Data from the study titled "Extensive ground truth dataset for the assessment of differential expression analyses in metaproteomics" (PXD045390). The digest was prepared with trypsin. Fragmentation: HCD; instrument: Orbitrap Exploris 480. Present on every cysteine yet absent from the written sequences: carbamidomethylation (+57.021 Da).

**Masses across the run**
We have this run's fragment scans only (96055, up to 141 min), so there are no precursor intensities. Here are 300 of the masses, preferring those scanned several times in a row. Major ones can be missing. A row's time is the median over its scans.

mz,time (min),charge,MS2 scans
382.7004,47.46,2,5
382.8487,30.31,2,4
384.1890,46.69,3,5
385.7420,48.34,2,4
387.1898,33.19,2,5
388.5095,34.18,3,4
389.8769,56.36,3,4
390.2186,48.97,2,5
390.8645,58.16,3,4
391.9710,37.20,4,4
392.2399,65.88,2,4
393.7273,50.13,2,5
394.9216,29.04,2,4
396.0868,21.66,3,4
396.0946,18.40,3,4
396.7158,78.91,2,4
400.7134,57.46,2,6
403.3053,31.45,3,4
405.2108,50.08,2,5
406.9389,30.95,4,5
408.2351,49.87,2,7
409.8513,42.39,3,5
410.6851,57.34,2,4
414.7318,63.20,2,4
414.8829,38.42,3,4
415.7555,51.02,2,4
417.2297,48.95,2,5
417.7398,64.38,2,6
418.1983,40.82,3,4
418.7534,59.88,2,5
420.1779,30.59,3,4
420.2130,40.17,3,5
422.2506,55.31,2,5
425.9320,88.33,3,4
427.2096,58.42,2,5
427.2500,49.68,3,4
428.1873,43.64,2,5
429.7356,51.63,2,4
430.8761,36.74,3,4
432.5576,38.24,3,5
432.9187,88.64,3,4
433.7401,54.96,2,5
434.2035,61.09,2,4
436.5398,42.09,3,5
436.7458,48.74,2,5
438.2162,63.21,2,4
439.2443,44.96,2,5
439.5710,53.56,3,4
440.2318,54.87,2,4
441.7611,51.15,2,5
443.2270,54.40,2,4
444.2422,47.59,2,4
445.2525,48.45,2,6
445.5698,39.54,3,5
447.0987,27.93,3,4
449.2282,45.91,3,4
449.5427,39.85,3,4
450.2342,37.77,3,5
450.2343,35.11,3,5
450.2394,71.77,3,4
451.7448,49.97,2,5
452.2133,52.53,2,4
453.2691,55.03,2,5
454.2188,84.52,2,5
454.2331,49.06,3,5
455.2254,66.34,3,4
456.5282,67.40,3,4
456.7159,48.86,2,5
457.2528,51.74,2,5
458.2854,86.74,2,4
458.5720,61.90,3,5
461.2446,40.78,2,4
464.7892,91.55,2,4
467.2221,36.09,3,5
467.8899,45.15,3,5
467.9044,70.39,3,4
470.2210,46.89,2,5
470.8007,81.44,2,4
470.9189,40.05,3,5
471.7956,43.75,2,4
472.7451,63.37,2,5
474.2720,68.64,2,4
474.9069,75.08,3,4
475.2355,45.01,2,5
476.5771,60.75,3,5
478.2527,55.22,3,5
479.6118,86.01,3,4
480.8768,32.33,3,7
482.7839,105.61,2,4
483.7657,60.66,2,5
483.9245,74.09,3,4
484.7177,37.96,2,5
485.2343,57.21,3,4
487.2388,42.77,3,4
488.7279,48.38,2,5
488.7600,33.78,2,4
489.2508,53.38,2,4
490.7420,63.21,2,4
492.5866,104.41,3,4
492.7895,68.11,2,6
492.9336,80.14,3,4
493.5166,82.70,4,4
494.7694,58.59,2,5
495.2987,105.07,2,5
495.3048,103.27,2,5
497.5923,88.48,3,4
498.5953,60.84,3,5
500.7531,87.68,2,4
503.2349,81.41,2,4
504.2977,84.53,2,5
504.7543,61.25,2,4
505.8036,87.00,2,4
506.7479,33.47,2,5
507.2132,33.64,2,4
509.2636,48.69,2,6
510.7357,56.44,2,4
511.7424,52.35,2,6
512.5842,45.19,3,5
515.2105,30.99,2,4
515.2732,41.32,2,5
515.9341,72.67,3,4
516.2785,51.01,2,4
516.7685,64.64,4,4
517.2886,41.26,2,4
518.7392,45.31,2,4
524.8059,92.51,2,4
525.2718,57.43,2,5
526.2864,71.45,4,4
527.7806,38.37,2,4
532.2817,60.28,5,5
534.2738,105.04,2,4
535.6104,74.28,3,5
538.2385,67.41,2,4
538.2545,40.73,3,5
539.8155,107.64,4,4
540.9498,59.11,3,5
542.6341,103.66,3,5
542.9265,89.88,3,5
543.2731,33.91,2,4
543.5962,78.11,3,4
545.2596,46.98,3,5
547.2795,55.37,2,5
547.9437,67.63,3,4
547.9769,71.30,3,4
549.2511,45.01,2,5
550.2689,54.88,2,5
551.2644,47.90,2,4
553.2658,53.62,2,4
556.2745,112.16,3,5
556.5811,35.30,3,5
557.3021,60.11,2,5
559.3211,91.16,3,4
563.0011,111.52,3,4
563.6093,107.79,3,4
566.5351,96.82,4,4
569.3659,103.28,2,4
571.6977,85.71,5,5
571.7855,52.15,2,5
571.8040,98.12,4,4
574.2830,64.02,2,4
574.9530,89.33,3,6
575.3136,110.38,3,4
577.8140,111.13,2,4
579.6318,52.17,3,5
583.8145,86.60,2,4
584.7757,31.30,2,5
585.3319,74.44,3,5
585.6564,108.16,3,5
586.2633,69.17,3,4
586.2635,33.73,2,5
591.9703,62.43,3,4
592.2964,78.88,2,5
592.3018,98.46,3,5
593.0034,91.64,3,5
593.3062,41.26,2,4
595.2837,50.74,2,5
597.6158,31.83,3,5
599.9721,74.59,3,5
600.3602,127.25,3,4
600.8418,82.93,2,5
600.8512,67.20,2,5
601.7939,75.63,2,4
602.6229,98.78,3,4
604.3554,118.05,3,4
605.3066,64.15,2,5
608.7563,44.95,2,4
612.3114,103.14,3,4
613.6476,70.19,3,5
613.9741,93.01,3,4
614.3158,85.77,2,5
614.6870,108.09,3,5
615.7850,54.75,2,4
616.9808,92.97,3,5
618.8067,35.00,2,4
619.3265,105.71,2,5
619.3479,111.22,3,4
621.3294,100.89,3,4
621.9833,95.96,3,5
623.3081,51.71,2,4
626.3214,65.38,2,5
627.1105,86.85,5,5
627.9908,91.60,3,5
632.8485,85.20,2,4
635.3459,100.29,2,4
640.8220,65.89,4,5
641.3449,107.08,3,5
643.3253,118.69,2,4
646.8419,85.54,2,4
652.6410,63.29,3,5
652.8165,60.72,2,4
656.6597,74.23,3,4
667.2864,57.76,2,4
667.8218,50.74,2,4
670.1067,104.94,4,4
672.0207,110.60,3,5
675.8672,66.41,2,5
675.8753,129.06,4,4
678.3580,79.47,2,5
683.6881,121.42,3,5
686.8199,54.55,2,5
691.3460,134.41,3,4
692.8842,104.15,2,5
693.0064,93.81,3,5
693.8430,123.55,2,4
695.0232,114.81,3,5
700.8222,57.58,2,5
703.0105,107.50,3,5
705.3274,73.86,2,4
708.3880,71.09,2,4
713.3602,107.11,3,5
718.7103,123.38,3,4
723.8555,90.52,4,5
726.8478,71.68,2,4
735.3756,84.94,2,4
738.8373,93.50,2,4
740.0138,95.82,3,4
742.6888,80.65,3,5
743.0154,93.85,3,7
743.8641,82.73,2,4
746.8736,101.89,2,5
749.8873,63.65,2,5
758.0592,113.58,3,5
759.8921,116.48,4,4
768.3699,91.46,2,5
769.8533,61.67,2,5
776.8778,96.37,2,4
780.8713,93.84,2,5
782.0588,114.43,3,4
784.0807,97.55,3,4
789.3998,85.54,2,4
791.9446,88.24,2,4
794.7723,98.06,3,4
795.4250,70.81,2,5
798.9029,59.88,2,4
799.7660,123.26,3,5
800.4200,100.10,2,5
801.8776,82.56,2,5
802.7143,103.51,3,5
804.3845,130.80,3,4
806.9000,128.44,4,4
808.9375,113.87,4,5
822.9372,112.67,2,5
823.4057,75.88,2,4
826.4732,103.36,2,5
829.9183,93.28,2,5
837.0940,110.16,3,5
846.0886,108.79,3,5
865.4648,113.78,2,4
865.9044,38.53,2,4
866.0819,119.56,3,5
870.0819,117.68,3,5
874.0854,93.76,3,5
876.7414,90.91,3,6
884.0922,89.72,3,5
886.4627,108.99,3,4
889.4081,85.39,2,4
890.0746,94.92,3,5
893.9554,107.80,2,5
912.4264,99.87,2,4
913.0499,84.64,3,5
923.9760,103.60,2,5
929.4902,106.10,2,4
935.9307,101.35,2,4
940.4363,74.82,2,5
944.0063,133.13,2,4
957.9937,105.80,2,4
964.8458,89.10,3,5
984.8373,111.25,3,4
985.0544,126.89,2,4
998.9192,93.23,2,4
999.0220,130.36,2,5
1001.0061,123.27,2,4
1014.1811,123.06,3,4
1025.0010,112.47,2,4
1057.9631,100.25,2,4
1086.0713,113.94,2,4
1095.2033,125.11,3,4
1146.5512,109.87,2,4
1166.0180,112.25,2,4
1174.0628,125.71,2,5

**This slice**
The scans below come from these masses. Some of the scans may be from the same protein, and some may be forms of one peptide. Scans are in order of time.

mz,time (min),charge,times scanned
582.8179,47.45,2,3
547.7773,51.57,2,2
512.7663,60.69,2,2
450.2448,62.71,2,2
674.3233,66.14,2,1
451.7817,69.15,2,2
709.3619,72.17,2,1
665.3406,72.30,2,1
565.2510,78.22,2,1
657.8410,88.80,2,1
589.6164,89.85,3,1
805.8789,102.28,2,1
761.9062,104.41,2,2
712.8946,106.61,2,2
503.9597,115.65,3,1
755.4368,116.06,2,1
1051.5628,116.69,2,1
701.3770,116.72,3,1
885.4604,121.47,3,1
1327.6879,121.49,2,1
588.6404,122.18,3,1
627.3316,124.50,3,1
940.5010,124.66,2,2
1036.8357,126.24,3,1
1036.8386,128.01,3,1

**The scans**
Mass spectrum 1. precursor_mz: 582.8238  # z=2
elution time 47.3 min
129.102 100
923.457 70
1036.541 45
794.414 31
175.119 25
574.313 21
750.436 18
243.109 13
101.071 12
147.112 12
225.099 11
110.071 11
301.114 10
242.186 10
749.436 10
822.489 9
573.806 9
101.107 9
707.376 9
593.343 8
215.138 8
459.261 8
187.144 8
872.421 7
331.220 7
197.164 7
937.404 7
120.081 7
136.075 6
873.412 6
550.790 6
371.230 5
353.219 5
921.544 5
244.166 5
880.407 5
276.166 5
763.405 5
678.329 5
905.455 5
Fragment ions:
101.11	a1
120.08	F immonium
175.12	y1
187.14	internal IT-CO
215.14	internal IT
242.19	b2
276.17	y2
353.22	b3-H2O
371.23	b3
574.31	precursor-NH3++
593.34	y5
707.38	y6
794.41	y7
905.46	y8-H2O
923.46	y8
1036.54	y9
Peptide: KLESNGFITR 99%

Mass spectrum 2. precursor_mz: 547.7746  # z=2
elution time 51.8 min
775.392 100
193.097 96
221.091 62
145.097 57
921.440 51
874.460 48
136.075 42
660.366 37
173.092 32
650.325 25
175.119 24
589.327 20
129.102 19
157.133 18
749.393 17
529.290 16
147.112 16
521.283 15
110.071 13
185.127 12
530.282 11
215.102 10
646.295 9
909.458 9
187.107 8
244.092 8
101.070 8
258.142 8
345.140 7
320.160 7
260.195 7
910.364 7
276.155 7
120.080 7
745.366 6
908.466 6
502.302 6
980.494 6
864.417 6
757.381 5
Fragment ions:
129.10	y1-H2O
136.08	Y immonium
147.11	y1
157.13	internal AL-CO
185.13	internal AL
187.11	internal VD-CO
193.10	a2
215.10	internal VD
221.09	b2
260.20	y2
320.16	b3
502.30	y5
589.33	y6
660.37	y7
757.38	y8-H2O
775.39	y8
874.46	y9
Peptide: GYVDASNGALK 99%

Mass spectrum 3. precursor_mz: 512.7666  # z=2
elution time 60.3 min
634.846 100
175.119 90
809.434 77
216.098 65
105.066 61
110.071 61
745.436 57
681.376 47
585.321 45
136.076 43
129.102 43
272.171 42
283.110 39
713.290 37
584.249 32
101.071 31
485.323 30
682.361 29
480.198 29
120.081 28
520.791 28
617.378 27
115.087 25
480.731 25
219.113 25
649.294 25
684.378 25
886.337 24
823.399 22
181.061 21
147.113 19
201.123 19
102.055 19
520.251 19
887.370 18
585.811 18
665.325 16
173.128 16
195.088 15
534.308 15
Fragment ions:
101.07	Q immonium
120.08	F immonium
175.12	y1
216.10	b2
534.31	y4
617.38	y5-CH4SO
681.38	y5
745.44	y6-CH4SO
809.43	y6
Peptide: SQQFM[Oxidation]LVR 99%

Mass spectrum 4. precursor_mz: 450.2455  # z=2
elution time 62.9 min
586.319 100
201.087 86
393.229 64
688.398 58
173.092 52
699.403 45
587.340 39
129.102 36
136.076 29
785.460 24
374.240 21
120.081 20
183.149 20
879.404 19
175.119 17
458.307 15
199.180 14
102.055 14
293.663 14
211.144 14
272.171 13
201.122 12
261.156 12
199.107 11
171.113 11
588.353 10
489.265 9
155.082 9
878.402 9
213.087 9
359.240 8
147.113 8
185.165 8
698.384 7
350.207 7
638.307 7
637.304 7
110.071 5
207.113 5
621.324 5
Fragment ions:
102.06	E immonium
129.10	y1-H2O
147.11	y1
171.11	internal LG
173.09	a2
183.15	internal LP-CO
201.09	b2
211.14	internal LP
213.09	internal PD
261.16	y3
293.66	y6++
350.21	y7++
374.24	y4
489.27	y5
586.32	y6
621.32	b6-H2O
699.40	y7
Peptide: AELPDLGGK 99%

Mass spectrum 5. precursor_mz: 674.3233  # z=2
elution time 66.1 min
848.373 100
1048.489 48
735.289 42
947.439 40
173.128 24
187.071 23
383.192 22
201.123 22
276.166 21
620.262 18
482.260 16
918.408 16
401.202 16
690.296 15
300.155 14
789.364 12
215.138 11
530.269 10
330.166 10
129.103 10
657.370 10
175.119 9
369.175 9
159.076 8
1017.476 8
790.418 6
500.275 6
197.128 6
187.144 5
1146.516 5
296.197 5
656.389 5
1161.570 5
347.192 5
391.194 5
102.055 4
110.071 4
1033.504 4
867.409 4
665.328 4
Fragment ions:
102.06	E immonium
159.08	a2
173.13	internal TV-CO
175.12	y1
187.07	b2
187.14	internal IT-CO
197.13	internal IT-H2O
201.12	internal TV
215.14	internal IT
276.17	y2
300.16	b3
383.19	b4-H2O
391.19	y3
401.20	b4
482.26	b5-H2O
500.28	b5
620.26	y5
735.29	y6
848.37	y7
947.44	y8
1048.49	y9
1161.57	y10
Peptide: GEITVLDNDDTR 99%

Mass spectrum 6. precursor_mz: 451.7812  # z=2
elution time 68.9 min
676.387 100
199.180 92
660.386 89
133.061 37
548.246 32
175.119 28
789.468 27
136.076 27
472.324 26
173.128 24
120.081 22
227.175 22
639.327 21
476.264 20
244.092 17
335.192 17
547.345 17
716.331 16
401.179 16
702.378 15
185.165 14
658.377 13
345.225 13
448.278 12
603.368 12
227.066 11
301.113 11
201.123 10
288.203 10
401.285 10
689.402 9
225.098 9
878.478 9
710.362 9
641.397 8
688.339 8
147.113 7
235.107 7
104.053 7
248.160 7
Fragment ions:
147.11	y1
199.18	a2
227.18	b2
248.16	y2
335.19	y3
448.28	y4
547.35	y5
658.38	y6-H2O
676.39	y6
789.47	y7
Peptide: LIEVLSTK 99%
Probable co-eluting peptide: REDFPAYMAVR/3 at m/z 452.22, with y1 175.12, y3 345.23, b3 401.18, y4 476.26, b4 548.25, y5 639.33, y6 710.36, b6 716.33

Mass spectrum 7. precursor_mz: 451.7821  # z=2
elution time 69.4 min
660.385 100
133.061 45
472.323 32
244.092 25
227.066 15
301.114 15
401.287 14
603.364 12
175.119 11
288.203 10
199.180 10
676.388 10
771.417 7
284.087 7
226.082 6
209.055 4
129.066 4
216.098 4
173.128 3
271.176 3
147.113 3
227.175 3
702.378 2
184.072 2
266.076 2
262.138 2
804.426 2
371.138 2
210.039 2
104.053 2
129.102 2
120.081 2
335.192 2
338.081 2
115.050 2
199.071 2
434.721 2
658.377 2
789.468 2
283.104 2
The same precursor as scan 6 and at about the same time. Shared peaks include that scan's b2, y1, y3, y6 and y7.
Fragment ions:
129.10	y1-H2O
147.11	y1
199.18	a2
227.18	b2
335.19	y3
658.38	y6-H2O
676.39	y6
789.47	y7
Peptide: LIEVLSTK 90%
Probable co-eluting peptide: DQGMAILR/2 at m/z 452.24, with y1 175.12, b2 244.09, y2 288.20, b3 301.11, y3 401.29, y4 472.32, y5 603.36, y6 660.39

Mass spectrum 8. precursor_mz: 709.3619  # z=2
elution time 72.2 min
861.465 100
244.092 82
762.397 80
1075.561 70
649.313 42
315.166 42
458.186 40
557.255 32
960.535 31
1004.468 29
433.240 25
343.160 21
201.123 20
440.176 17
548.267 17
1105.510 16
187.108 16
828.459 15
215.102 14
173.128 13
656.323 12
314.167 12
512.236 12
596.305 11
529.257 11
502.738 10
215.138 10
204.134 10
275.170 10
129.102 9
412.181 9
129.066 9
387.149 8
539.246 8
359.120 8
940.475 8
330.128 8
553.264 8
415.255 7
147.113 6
Fragment ions:
129.07	b2
129.10	y1-H2O
147.11	y1
187.11	y2-NH3
204.13	y2
215.10	internal DV
215.14	internal LT
244.09	b3
275.17	y3
315.17	a4
330.13	internal DVD
343.16	b4
387.15	internal GDVD
433.24	y5
440.18	b5-H2O
458.19	b5
529.26	a6
539.25	b6-H2O
548.27	y6
557.26	b6
649.31	y7
656.32	b7
762.40	y8
861.47	y9
960.54	y10
1075.56	y11
Peptide: AGDVDVVLTDGTAGK 99%

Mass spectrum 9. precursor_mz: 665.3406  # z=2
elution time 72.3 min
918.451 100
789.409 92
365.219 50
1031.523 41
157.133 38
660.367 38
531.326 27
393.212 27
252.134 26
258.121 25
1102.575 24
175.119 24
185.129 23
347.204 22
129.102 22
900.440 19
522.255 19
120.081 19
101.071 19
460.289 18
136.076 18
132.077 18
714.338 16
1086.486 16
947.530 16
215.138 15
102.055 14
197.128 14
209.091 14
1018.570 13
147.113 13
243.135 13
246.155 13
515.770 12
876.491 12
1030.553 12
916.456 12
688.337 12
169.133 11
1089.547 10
Fragment ions:
102.06	a1
157.13	internal AL-CO
175.12	y1
185.13	internal AL
197.13	internal LT-H2O
209.09	b2-H2O
215.14	internal LT
243.14	internal LE
246.16	y2
347.20	y3
393.21	b4-H2O
460.29	y4
522.26	b5-H2O
531.33	y5
660.37	y6
789.41	y7
900.44	y8-H2O
918.45	y8
1102.58	y10
Peptide: EPALEEEALTAR as its M+1 isotope 90%

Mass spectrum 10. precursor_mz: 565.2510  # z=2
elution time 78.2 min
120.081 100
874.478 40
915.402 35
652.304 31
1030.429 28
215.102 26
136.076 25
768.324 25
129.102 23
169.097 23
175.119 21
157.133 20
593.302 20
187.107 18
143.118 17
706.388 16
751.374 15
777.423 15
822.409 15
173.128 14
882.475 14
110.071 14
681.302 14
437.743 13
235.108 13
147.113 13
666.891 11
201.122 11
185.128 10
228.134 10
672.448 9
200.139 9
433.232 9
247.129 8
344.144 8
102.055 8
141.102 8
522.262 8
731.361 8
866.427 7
Fragment ions:
120.08	F immonium
136.08	Y immonium
175.12	y1
187.11	a2
215.10	b2
681.30	y5
915.40	y7
1030.43	y8
Peptide: VDFSDPYMR 99%
Probable co-eluting peptide: VHASQEVAPALAEAFR/3 at m/z 565.96, with y5 593.30, b6 652.30, y6 706.39, b7 751.37, y7 777.42, b8 822.41, y8 874.48

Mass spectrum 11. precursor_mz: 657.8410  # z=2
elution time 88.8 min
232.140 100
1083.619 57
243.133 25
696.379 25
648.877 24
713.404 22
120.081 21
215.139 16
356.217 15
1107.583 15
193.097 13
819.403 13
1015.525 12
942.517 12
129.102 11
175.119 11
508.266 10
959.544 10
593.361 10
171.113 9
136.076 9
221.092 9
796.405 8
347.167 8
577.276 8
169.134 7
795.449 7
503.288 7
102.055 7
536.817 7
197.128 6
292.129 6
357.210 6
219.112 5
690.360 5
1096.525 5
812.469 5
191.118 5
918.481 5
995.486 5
Fragment ions:
102.06	E immonium
171.11	b2
175.12	y1
232.14	y2
347.17	y3
508.27	y9++
577.28	y5
690.36	y6
819.40	y7
1015.53	y9
Peptide: IGEPVEIMVN[Deamidated]GR 99%

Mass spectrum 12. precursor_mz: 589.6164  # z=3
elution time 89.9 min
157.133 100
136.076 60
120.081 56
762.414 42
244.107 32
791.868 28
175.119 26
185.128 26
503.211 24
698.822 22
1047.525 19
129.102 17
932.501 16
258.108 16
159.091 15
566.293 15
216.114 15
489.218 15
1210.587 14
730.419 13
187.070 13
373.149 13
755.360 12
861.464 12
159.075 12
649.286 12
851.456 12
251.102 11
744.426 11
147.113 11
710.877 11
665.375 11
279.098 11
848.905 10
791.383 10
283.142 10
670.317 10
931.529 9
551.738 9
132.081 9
Fragment ions:
136.08	Y immonium
157.13	a2
159.08	internal DA-CO
159.09	W immonium
175.12	y1
185.13	b2
187.07	internal DA
216.11	internal GW-CO
244.11	internal GW
251.10	internal YD-CO
279.10	internal YD
373.15	internal GWE
670.32	y11++
730.42	y6
791.87	y13++
861.46	y7
932.50	y8
1047.53	y9
1210.59	y10
Peptide: AIGWEYDAMNEIAKR 90%

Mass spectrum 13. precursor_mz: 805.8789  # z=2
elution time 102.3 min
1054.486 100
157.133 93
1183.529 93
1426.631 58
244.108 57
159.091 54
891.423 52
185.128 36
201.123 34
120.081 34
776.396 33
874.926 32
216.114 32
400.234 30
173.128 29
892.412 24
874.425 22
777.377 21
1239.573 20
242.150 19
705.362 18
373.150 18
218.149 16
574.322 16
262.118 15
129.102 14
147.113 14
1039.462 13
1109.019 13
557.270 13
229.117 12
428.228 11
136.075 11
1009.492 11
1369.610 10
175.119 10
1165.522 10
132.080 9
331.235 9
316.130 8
Relative to scan 12, the neutral mass is about 156.08 Da lighter. The peaks in common include that scan's b2. Moved by the same mass: scan 12's y6 to 574.32 (y5 here), y9 to 891.42 (y8 here), y10 to 1054.49 (y9 here).
Fragment ions:
129.10	y1-H2O
136.08	Y immonium
147.11	y1
157.13	a2
159.09	W immonium
185.13	b2
201.12	y2-NH3
216.11	internal GW-CO
218.15	y2
242.15	b3
244.11	internal GW
316.13	internal WE
331.24	y3
373.15	internal GWE
400.23	a4
428.23	b4
557.27	b5
574.32	y5
705.36	y6
776.40	y7
891.42	y8
1054.49	y9
1165.52	y10-H2O
1183.53	y10
1369.61	y11
1426.63	y12
Peptide: AIGWEYDAMNEIAK 99%

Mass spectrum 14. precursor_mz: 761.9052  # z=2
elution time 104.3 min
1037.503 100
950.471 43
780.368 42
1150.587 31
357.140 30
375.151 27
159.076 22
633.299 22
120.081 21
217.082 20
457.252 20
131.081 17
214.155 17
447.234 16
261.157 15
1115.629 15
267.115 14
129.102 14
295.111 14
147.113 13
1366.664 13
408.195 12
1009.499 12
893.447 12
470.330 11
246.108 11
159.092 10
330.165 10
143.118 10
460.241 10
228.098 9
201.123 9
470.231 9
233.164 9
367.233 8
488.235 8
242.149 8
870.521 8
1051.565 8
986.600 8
Fragment ions:
120.08	F immonium
129.10	y1-H2O
147.11	y1
267.12	a2
295.11	b2
408.20	b3
470.33	y4
1115.63	y10
Peptide: M[Oxidation]FLESNTLTPILK 90%
Probable co-eluting peptide: SASEISGIFGEWNK/2 at m/z 762.87, with b2 159.08, b3 246.11, y2 261.16, b4 375.15, y3 447.23, b5 488.24, y5 633.30, y6 780.37, y7 893.45, y8 950.47, y9 1037.50, y10 1150.59, y12 1366.66

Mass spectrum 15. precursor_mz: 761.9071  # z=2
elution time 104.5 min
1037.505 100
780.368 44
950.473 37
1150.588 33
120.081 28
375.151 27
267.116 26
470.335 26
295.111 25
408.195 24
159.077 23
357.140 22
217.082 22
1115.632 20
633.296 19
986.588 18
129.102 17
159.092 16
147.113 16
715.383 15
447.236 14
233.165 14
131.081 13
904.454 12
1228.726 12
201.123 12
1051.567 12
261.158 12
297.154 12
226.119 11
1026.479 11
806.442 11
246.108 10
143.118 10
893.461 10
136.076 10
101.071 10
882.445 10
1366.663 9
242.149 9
The same precursor as scan 14 and at about the same time. Shared peaks include that scan's b2, b3, y1, y4 and y10.
Fragment ions:
120.08	F immonium
129.10	y1-H2O
147.11	y1
267.12	a2
295.11	b2
408.20	b3
470.34	y4
986.59	y9
1115.63	y10
1228.73	y11
Peptide: M[Oxidation]FLESNTLTPILK 90%
Probable co-eluting peptide: SASEISGIFGEWNK/2 at m/z 762.87, with b2 159.08, b3 246.11, y2 261.16, b4 375.15, y3 447.24, y5 633.30, y6 780.37, y8 950.47, y9 1037.51, y10 1150.59, y12 1366.66

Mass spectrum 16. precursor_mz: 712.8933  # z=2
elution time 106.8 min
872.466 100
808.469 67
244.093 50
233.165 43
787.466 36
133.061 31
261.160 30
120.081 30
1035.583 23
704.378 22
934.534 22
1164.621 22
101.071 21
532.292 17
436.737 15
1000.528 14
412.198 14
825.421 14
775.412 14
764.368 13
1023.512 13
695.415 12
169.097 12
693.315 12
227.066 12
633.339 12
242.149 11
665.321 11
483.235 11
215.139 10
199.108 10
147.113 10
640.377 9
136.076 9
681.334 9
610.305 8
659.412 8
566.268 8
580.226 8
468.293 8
Fragment ions:
101.07	Q immonium
120.08	F immonium
147.11	y1
233.17	a2
261.16	b2
659.41	y6
704.38	precursor-NH3++
787.47	y8
934.53	y9
1035.58	y10
1164.62	y11
Peptide: LFETFGATVQALK 99%

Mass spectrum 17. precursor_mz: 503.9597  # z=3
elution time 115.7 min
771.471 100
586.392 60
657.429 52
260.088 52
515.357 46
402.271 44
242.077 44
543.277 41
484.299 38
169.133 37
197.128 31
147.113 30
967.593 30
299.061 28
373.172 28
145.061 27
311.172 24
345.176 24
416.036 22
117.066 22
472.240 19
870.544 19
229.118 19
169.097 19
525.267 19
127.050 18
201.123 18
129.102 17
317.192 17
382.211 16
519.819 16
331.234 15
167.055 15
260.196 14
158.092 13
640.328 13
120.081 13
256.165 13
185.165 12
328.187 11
Fragment ions:
117.07	a2
127.05	b2-H2O
129.10	y1-H2O
145.06	b2
147.11	y1
169.10	internal AP
169.13	internal PV-CO
197.13	internal PV
201.12	internal DL-CO
229.12	internal DL
242.08	b3-H2O
256.17	internal AAI
260.09	b3
260.20	y2
311.17	internal PVN
328.19	internal DLV
331.23	y3
345.18	a4
373.17	b4
382.21	internal APVN
402.27	y4
472.24	b5
484.30	y10++
515.36	y5
519.82	y11++
525.27	b6-H2O
543.28	b6
586.39	y6
640.33	b7
657.43	y7
771.47	y8
870.54	y9
967.59	y10
Peptide: GSDLVAPVNAAIAALK 99%

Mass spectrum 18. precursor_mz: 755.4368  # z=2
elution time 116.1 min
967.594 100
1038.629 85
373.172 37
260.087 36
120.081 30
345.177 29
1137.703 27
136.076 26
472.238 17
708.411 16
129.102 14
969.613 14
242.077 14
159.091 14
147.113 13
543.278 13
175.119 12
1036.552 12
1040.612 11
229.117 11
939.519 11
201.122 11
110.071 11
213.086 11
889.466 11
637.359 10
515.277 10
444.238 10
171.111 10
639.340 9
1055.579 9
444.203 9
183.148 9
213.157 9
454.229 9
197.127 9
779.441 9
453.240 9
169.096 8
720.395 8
The same neutral mass as scan 17, at another charge and at about the same time. Recurring here: that scan's b3, b4, b5, b6, y1 and y10.
Fragment ions:
129.10	y1-H2O
147.11	y1
169.10	internal AP
171.11	internal VA
197.13	internal PV
201.12	internal DL-CO
229.12	internal DL
242.08	b3-H2O
260.09	b3
345.18	a4
373.17	b4
454.23	b5-H2O
472.24	b5
543.28	b6
967.59	y10
1038.63	y11
1137.70	y12
Peptide: GSDLVAPVNAAIAALK 90%

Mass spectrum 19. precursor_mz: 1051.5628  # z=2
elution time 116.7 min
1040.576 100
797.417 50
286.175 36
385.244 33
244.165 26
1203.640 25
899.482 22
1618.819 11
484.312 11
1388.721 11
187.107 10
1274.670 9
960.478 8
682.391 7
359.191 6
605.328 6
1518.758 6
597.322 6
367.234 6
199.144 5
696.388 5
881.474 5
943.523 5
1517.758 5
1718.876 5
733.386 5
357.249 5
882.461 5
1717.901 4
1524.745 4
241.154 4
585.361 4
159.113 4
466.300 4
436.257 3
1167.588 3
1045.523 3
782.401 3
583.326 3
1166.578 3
Fragment ions:
159.11	a2
187.11	b2
199.14	internal VV
244.17	y2
286.18	b3
357.25	a4
359.19	y3
367.23	b4-H2O
385.24	b4
436.26	internal PPLQ
466.30	b5-H2O
484.31	b5
583.33	internal PPLQF
585.36	b6
605.33	y5
682.39	internal PPLQFV
696.39	b7-H2O
733.39	y6
881.47	b9-H2O
882.46	b9-NH3
899.48	b9
943.52	y8
1040.58	y9
1045.52	b10-NH3
1203.64	y10
1274.67	y11
1388.72	y12
1517.76	y13
1518.76	y13 isotope
1618.82	y14
Peptide: SVVVVTENAYPPLQFVDPK 99%

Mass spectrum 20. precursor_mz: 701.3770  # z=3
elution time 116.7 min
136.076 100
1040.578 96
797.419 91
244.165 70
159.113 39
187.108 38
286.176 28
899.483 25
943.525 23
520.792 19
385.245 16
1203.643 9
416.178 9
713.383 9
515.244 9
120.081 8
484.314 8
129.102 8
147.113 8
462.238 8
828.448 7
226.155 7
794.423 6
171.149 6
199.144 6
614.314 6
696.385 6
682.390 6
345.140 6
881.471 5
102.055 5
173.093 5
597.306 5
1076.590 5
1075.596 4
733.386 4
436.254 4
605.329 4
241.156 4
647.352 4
Same neutral mass as scan 19, at another charge and at about the same time. Recurring here: that scan's b5, b9, y2, y5, y6, y8, y9 and y10.
Fragment ions:
102.06	E immonium
120.08	F immonium
129.10	y1-H2O
136.08	Y immonium
147.11	y1
159.11	a2
171.15	internal VV-CO
187.11	b2
199.14	internal VV
226.16	y2-H2O
244.17	y2
286.18	b3
345.14	internal TEN
385.25	b4
416.18	internal TENA
436.25	internal PPLQ
484.31	b5
520.79	y9++
605.33	y5
682.39	internal PPLQFV
733.39	y6
828.45	b8
881.47	b9-H2O
899.48	b9
943.53	y8
1040.58	y9
1203.64	y10
Peptide: SVVVVTENAYPPLQFVDPK 99%

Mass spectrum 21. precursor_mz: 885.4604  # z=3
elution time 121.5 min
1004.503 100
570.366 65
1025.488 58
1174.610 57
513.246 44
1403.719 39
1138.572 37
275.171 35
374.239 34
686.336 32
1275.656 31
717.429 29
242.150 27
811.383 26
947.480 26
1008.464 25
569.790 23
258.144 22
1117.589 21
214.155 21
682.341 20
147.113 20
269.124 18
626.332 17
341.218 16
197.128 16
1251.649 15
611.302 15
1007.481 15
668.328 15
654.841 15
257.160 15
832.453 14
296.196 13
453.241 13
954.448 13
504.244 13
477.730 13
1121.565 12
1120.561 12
Fragment ions:
147.11	y1
197.13	internal PV
214.16	a2
242.15	b2
257.16	y2-H2O
258.14	y2-NH3
269.12	internal PGN
275.17	y2
296.20	internal PVV
341.22	b3
374.24	y3
668.33	b6-H2O
686.34	b6
717.43	y6
832.45	y7
947.48	y8
954.45	b9
1004.50	y9
1007.48	b10-H2O
1008.46	b10-NH3
1025.49	b10
1117.59	y10
1120.56	b11-H2O
1121.57	b11-H2O isotope
1138.57	b11
1174.61	y11
1251.65	b12
1275.66	y12
1403.72	y14
Peptide: QLVETDPGNALLGATGLGDDFPVVQK 75%; alternatively QLVESDPANALLGATGLGDDFPVVQK 25%
The evidence is split between these peptides.

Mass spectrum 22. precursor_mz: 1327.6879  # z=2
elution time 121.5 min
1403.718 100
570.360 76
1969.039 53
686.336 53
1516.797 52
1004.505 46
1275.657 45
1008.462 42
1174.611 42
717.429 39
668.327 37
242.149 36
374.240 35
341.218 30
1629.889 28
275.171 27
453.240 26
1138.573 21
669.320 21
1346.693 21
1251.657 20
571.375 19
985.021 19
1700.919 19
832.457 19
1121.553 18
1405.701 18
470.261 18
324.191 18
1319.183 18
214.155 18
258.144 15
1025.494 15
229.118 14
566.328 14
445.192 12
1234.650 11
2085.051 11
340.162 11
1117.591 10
Fragment ions:
214.16	a2
229.12	internal VE
242.15	b2
258.14	y2-NH3
275.17	y2
324.19	b3-NH3
340.16	internal PGNA
341.22	b3
374.24	y3
445.19	internal VETD
470.26	b4
566.33	internal PGNALL
570.36	y5
668.33	b6-H2O
686.34	b6
717.43	y6
832.46	y7
985.02	y20++
1004.51	y9
1008.46	b10-NH3
1025.49	b10
1117.59	y10
1121.55	b11-NH3
1138.57	b11
1174.61	y11
1251.66	b12
1275.66	y12
1319.18	precursor-NH3++
1346.69	y13
1403.72	y14
1516.80	y15
1629.89	y16
1700.92	y17
1969.04	y20
Peptide: QLVETDPGNALLGATGLGDDFPVVQK 99%

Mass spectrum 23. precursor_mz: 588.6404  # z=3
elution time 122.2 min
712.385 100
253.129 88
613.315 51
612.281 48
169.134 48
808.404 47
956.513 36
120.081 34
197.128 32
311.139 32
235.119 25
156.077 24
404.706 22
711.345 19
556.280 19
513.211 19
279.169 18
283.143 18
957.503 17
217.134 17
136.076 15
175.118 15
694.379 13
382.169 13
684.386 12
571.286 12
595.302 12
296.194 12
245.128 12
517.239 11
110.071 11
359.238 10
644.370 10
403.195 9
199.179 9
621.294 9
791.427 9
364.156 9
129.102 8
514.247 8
Fragment ions: no ion series assigned
Peptide: unassigned

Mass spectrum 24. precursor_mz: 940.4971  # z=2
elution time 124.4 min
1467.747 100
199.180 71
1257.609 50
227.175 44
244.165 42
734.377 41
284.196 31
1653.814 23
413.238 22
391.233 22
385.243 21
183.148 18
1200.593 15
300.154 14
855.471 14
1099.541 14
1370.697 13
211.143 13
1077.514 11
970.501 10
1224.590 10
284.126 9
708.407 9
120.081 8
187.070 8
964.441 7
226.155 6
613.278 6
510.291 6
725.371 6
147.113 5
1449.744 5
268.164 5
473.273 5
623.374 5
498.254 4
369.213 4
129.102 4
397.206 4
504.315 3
Fragment ions:
120.08	F immonium
129.10	y1-H2O
147.11	y1
183.15	internal PL-CO
187.07	internal GE
199.18	a2
211.14	internal PL
226.16	y2-H2O
227.18	b2
244.17	y2
268.16	internal PLG
284.13	internal GEP
284.20	b3
300.15	internal IGE
369.21	internal PLGT
385.24	a4
391.23	y3
397.21	internal IGEP
413.24	b4
498.25	internal PLGTE
504.32	y4
510.29	b5
613.28	internal PLGTED
623.37	b6
708.41	y6
725.37	y13-H2O++
734.38	y13++
855.47	y7
970.50	y8
1099.54	y9
1200.59	y10
1257.61	y11
1370.70	y12
1449.74	y13-H2O
1467.75	y13
1653.81	y15
Peptide: LIGEPLGTEDFGFIFPK 99%

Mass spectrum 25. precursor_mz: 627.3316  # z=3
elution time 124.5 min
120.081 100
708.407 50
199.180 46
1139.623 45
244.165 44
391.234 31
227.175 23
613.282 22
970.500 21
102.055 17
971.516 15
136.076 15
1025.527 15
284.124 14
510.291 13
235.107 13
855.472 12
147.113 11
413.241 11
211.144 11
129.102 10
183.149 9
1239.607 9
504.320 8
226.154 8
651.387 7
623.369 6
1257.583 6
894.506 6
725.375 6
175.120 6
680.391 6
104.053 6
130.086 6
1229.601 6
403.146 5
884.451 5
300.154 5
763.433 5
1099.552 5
Same neutral mass as scan 24, at another charge and at about the same time. Shared peaks include that scan's y1, y2, y3, y4, y6, y7, y8 and y9.
Fragment ions:
102.06	E immonium
120.08	F immonium
129.10	y1-H2O
130.09	y1-NH3
147.11	y1
183.15	internal PL-CO
199.18	a2
211.14	internal PL
226.15	y2-H2O
227.18	b2
244.17	y2
284.12	internal GEP
300.15	internal IGE
391.23	y3
403.15	internal GTED
413.24	b4
504.32	y4
510.29	b5
613.28	internal PLGTED
623.37	b6
651.39	y5
680.39	b7
708.41	y6
725.38	y13-H2O++
763.43	b8-H2O
855.47	y7
970.50	y8
1025.53	b10
1099.55	y9
1229.60	b12
1239.61	y11-H2O
Peptide: LIGEPLGTEDFGFIFPK 99%

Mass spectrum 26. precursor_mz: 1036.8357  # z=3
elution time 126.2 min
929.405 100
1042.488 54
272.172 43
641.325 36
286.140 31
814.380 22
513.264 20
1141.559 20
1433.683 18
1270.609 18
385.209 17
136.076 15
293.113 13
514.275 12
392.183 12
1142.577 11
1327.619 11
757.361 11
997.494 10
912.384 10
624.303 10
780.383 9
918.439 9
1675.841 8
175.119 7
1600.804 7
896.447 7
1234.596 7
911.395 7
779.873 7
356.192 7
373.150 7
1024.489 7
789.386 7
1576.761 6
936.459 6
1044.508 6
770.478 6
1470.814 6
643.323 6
Fragment ions:
136.08	Y immonium
175.12	y1
272.17	y2
286.14	b3
293.11	internal YE
356.19	internal VGAQ
385.21	b4
392.18	internal VYE
513.26	b6
514.28	y4
624.30	b7-NH3
641.33	b7
643.32	y5
757.36	y6
814.38	y7
896.45	b10
911.40	y8-H2O
912.38	y8-NH3
929.41	y8
997.49	b11
1024.49	y9-H2O
1042.49	y9
1141.56	y10
1234.60	y22++
1270.61	y11
1433.68	y12
1576.76	b16
1675.84	b17
Peptide: DGLVGAQPGTTPFYTAVYEVLDGNEQNPR 99%

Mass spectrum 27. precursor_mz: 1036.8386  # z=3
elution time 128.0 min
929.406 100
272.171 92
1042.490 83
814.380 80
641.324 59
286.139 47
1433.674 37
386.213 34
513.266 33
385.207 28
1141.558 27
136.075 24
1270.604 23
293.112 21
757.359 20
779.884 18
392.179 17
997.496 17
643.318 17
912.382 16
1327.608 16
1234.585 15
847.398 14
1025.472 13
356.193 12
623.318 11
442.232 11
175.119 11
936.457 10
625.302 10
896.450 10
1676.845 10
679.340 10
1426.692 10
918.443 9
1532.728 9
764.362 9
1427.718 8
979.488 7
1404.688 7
Same precursor as scan 26, but 2 min later. Shared peaks include that scan's y6, y7, y8, y9, y10, y11, y12 and y22++.
Fragment ions:
136.08	Y immonium
175.12	y1
272.17	y2
286.14	b3
293.11	internal YE
356.19	internal VGAQ
385.21	b4
386.21	y3
392.18	internal VYE
442.23	b5
513.27	b6
623.32	b7-H2O
625.30	y5-H2O
641.32	b7
643.32	y5
679.34	internal PFYTAV
757.36	y6
814.38	y7
896.45	b10
912.38	y8-NH3
929.41	y8
979.49	b11-H2O
997.50	b11
1025.47	y9-NH3
1042.49	y9
1141.56	y10
1234.59	y22++
1270.60	y11
1404.69	b14
1433.67	y12
1532.73	y13
Peptide: DGLVGAQPGTTPFYTAVYEVLDGNEQNPR 99%

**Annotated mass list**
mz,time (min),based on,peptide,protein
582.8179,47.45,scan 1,KLESNGFITR,MarR family transcriptional regulator (Q1MF60)
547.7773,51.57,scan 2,GYVDASNGALK,Solute-binding component of ABC transporter (Q1MAK1)
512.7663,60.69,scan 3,SQQFM[Oxidation]LVR,Solute-binding component of ABC transporter (Q1MAK1)
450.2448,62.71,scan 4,AELPDLGGK,Solute-binding component of ABC transporter (Q1MAK1)
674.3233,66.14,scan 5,GEITVLDNDDTR,fliN
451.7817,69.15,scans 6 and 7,LIEVLSTK,fliN
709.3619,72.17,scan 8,AGDVDVVLTDGTAGK,Solute-binding component of ABC transporter (Q1MAK1)
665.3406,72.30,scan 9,EPALEEEALTAR as its M+1 isotope,-
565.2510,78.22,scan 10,VDFSDPYMR,Solute-binding component of ABC transporter (Q1MAK1)
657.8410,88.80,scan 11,IGEPVEIMVN[Deamidated]GR,fliN
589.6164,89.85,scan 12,AIGWEYDAMNEIAKR,Solute-binding component of ABC transporter (Q1MAK1)
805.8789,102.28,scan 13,AIGWEYDAMNEIAK,Solute-binding component of ABC transporter (Q1MAK1)
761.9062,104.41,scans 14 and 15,M[Oxidation]FLESNTLTPILK,MarR family transcriptional regulator (Q1MF60)
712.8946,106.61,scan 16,LFETFGATVQALK,Solute-binding component of ABC transporter (Q1MAK1)
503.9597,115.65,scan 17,GSDLVAPVNAAIAALK,Solute-binding component of ABC transporter (Q1MAK1)
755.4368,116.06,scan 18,GSDLVAPVNAAIAALK,Solute-binding component of ABC transporter (Q1MAK1)
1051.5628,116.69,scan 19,SVVVVTENAYPPLQFVDPK,Solute-binding component of ABC transporter (Q1MAK1)
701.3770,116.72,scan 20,SVVVVTENAYPPLQFVDPK,Solute-binding component of ABC transporter (Q1MAK1)
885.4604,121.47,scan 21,QLVETDPGNALLGATGLGDDFPVVQK (uncertain),"MarR family transcriptional regulator (Q1MF60), if the peptide is right"
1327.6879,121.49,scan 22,QLVETDPGNALLGATGLGDDFPVVQK,MarR family transcriptional regulator (Q1MF60)
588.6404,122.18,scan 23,no label,-
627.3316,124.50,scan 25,LIGEPLGTEDFGFIFPK,Solute-binding component of ABC transporter (Q1MAK1)
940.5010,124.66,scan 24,LIGEPLGTEDFGFIFPK,Solute-binding component of ABC transporter (Q1MAK1)
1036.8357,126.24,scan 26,DGLVGAQPGTTPFYTAVYEVLDGNEQNPR,Solute-binding component of ABC transporter (Q1MAK1)
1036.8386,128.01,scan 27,DGLVGAQPGTTPFYTAVYEVLDGNEQNPR,Solute-binding component of ABC transporter (Q1MAK1)

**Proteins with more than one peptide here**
- Scans 1, 14, 15 and 22: 3 peptides of MarR family transcriptional regulator (RL2924, Q1MF60, Rhizobium johnstonii). These scans cover residues 70-92 and 112-137 of its 157 residues. Scan 21 may belong here too.
- Scans 2, 3, 4, 8, 10, 12, 13, 16, 17, 18, 19, 20, 24, 25, 26 and 27: 12 peptides of Solute-binding component of ABC transporter (RL4553, Q1MAK1, Rhizobium johnstonii). These scans cover residues 24-51, 55-69, 110-126, 143-171 and 174-245 of its 265 residues.
- Scans 5, 6, 7 and 11: 3 peptides of Flagellar motor switch protein FliN (fliN, Q1MLF8, Rhizobium johnstonii). These scans cover residues 154-165, 170-181 and 186-193 of its 195 residues.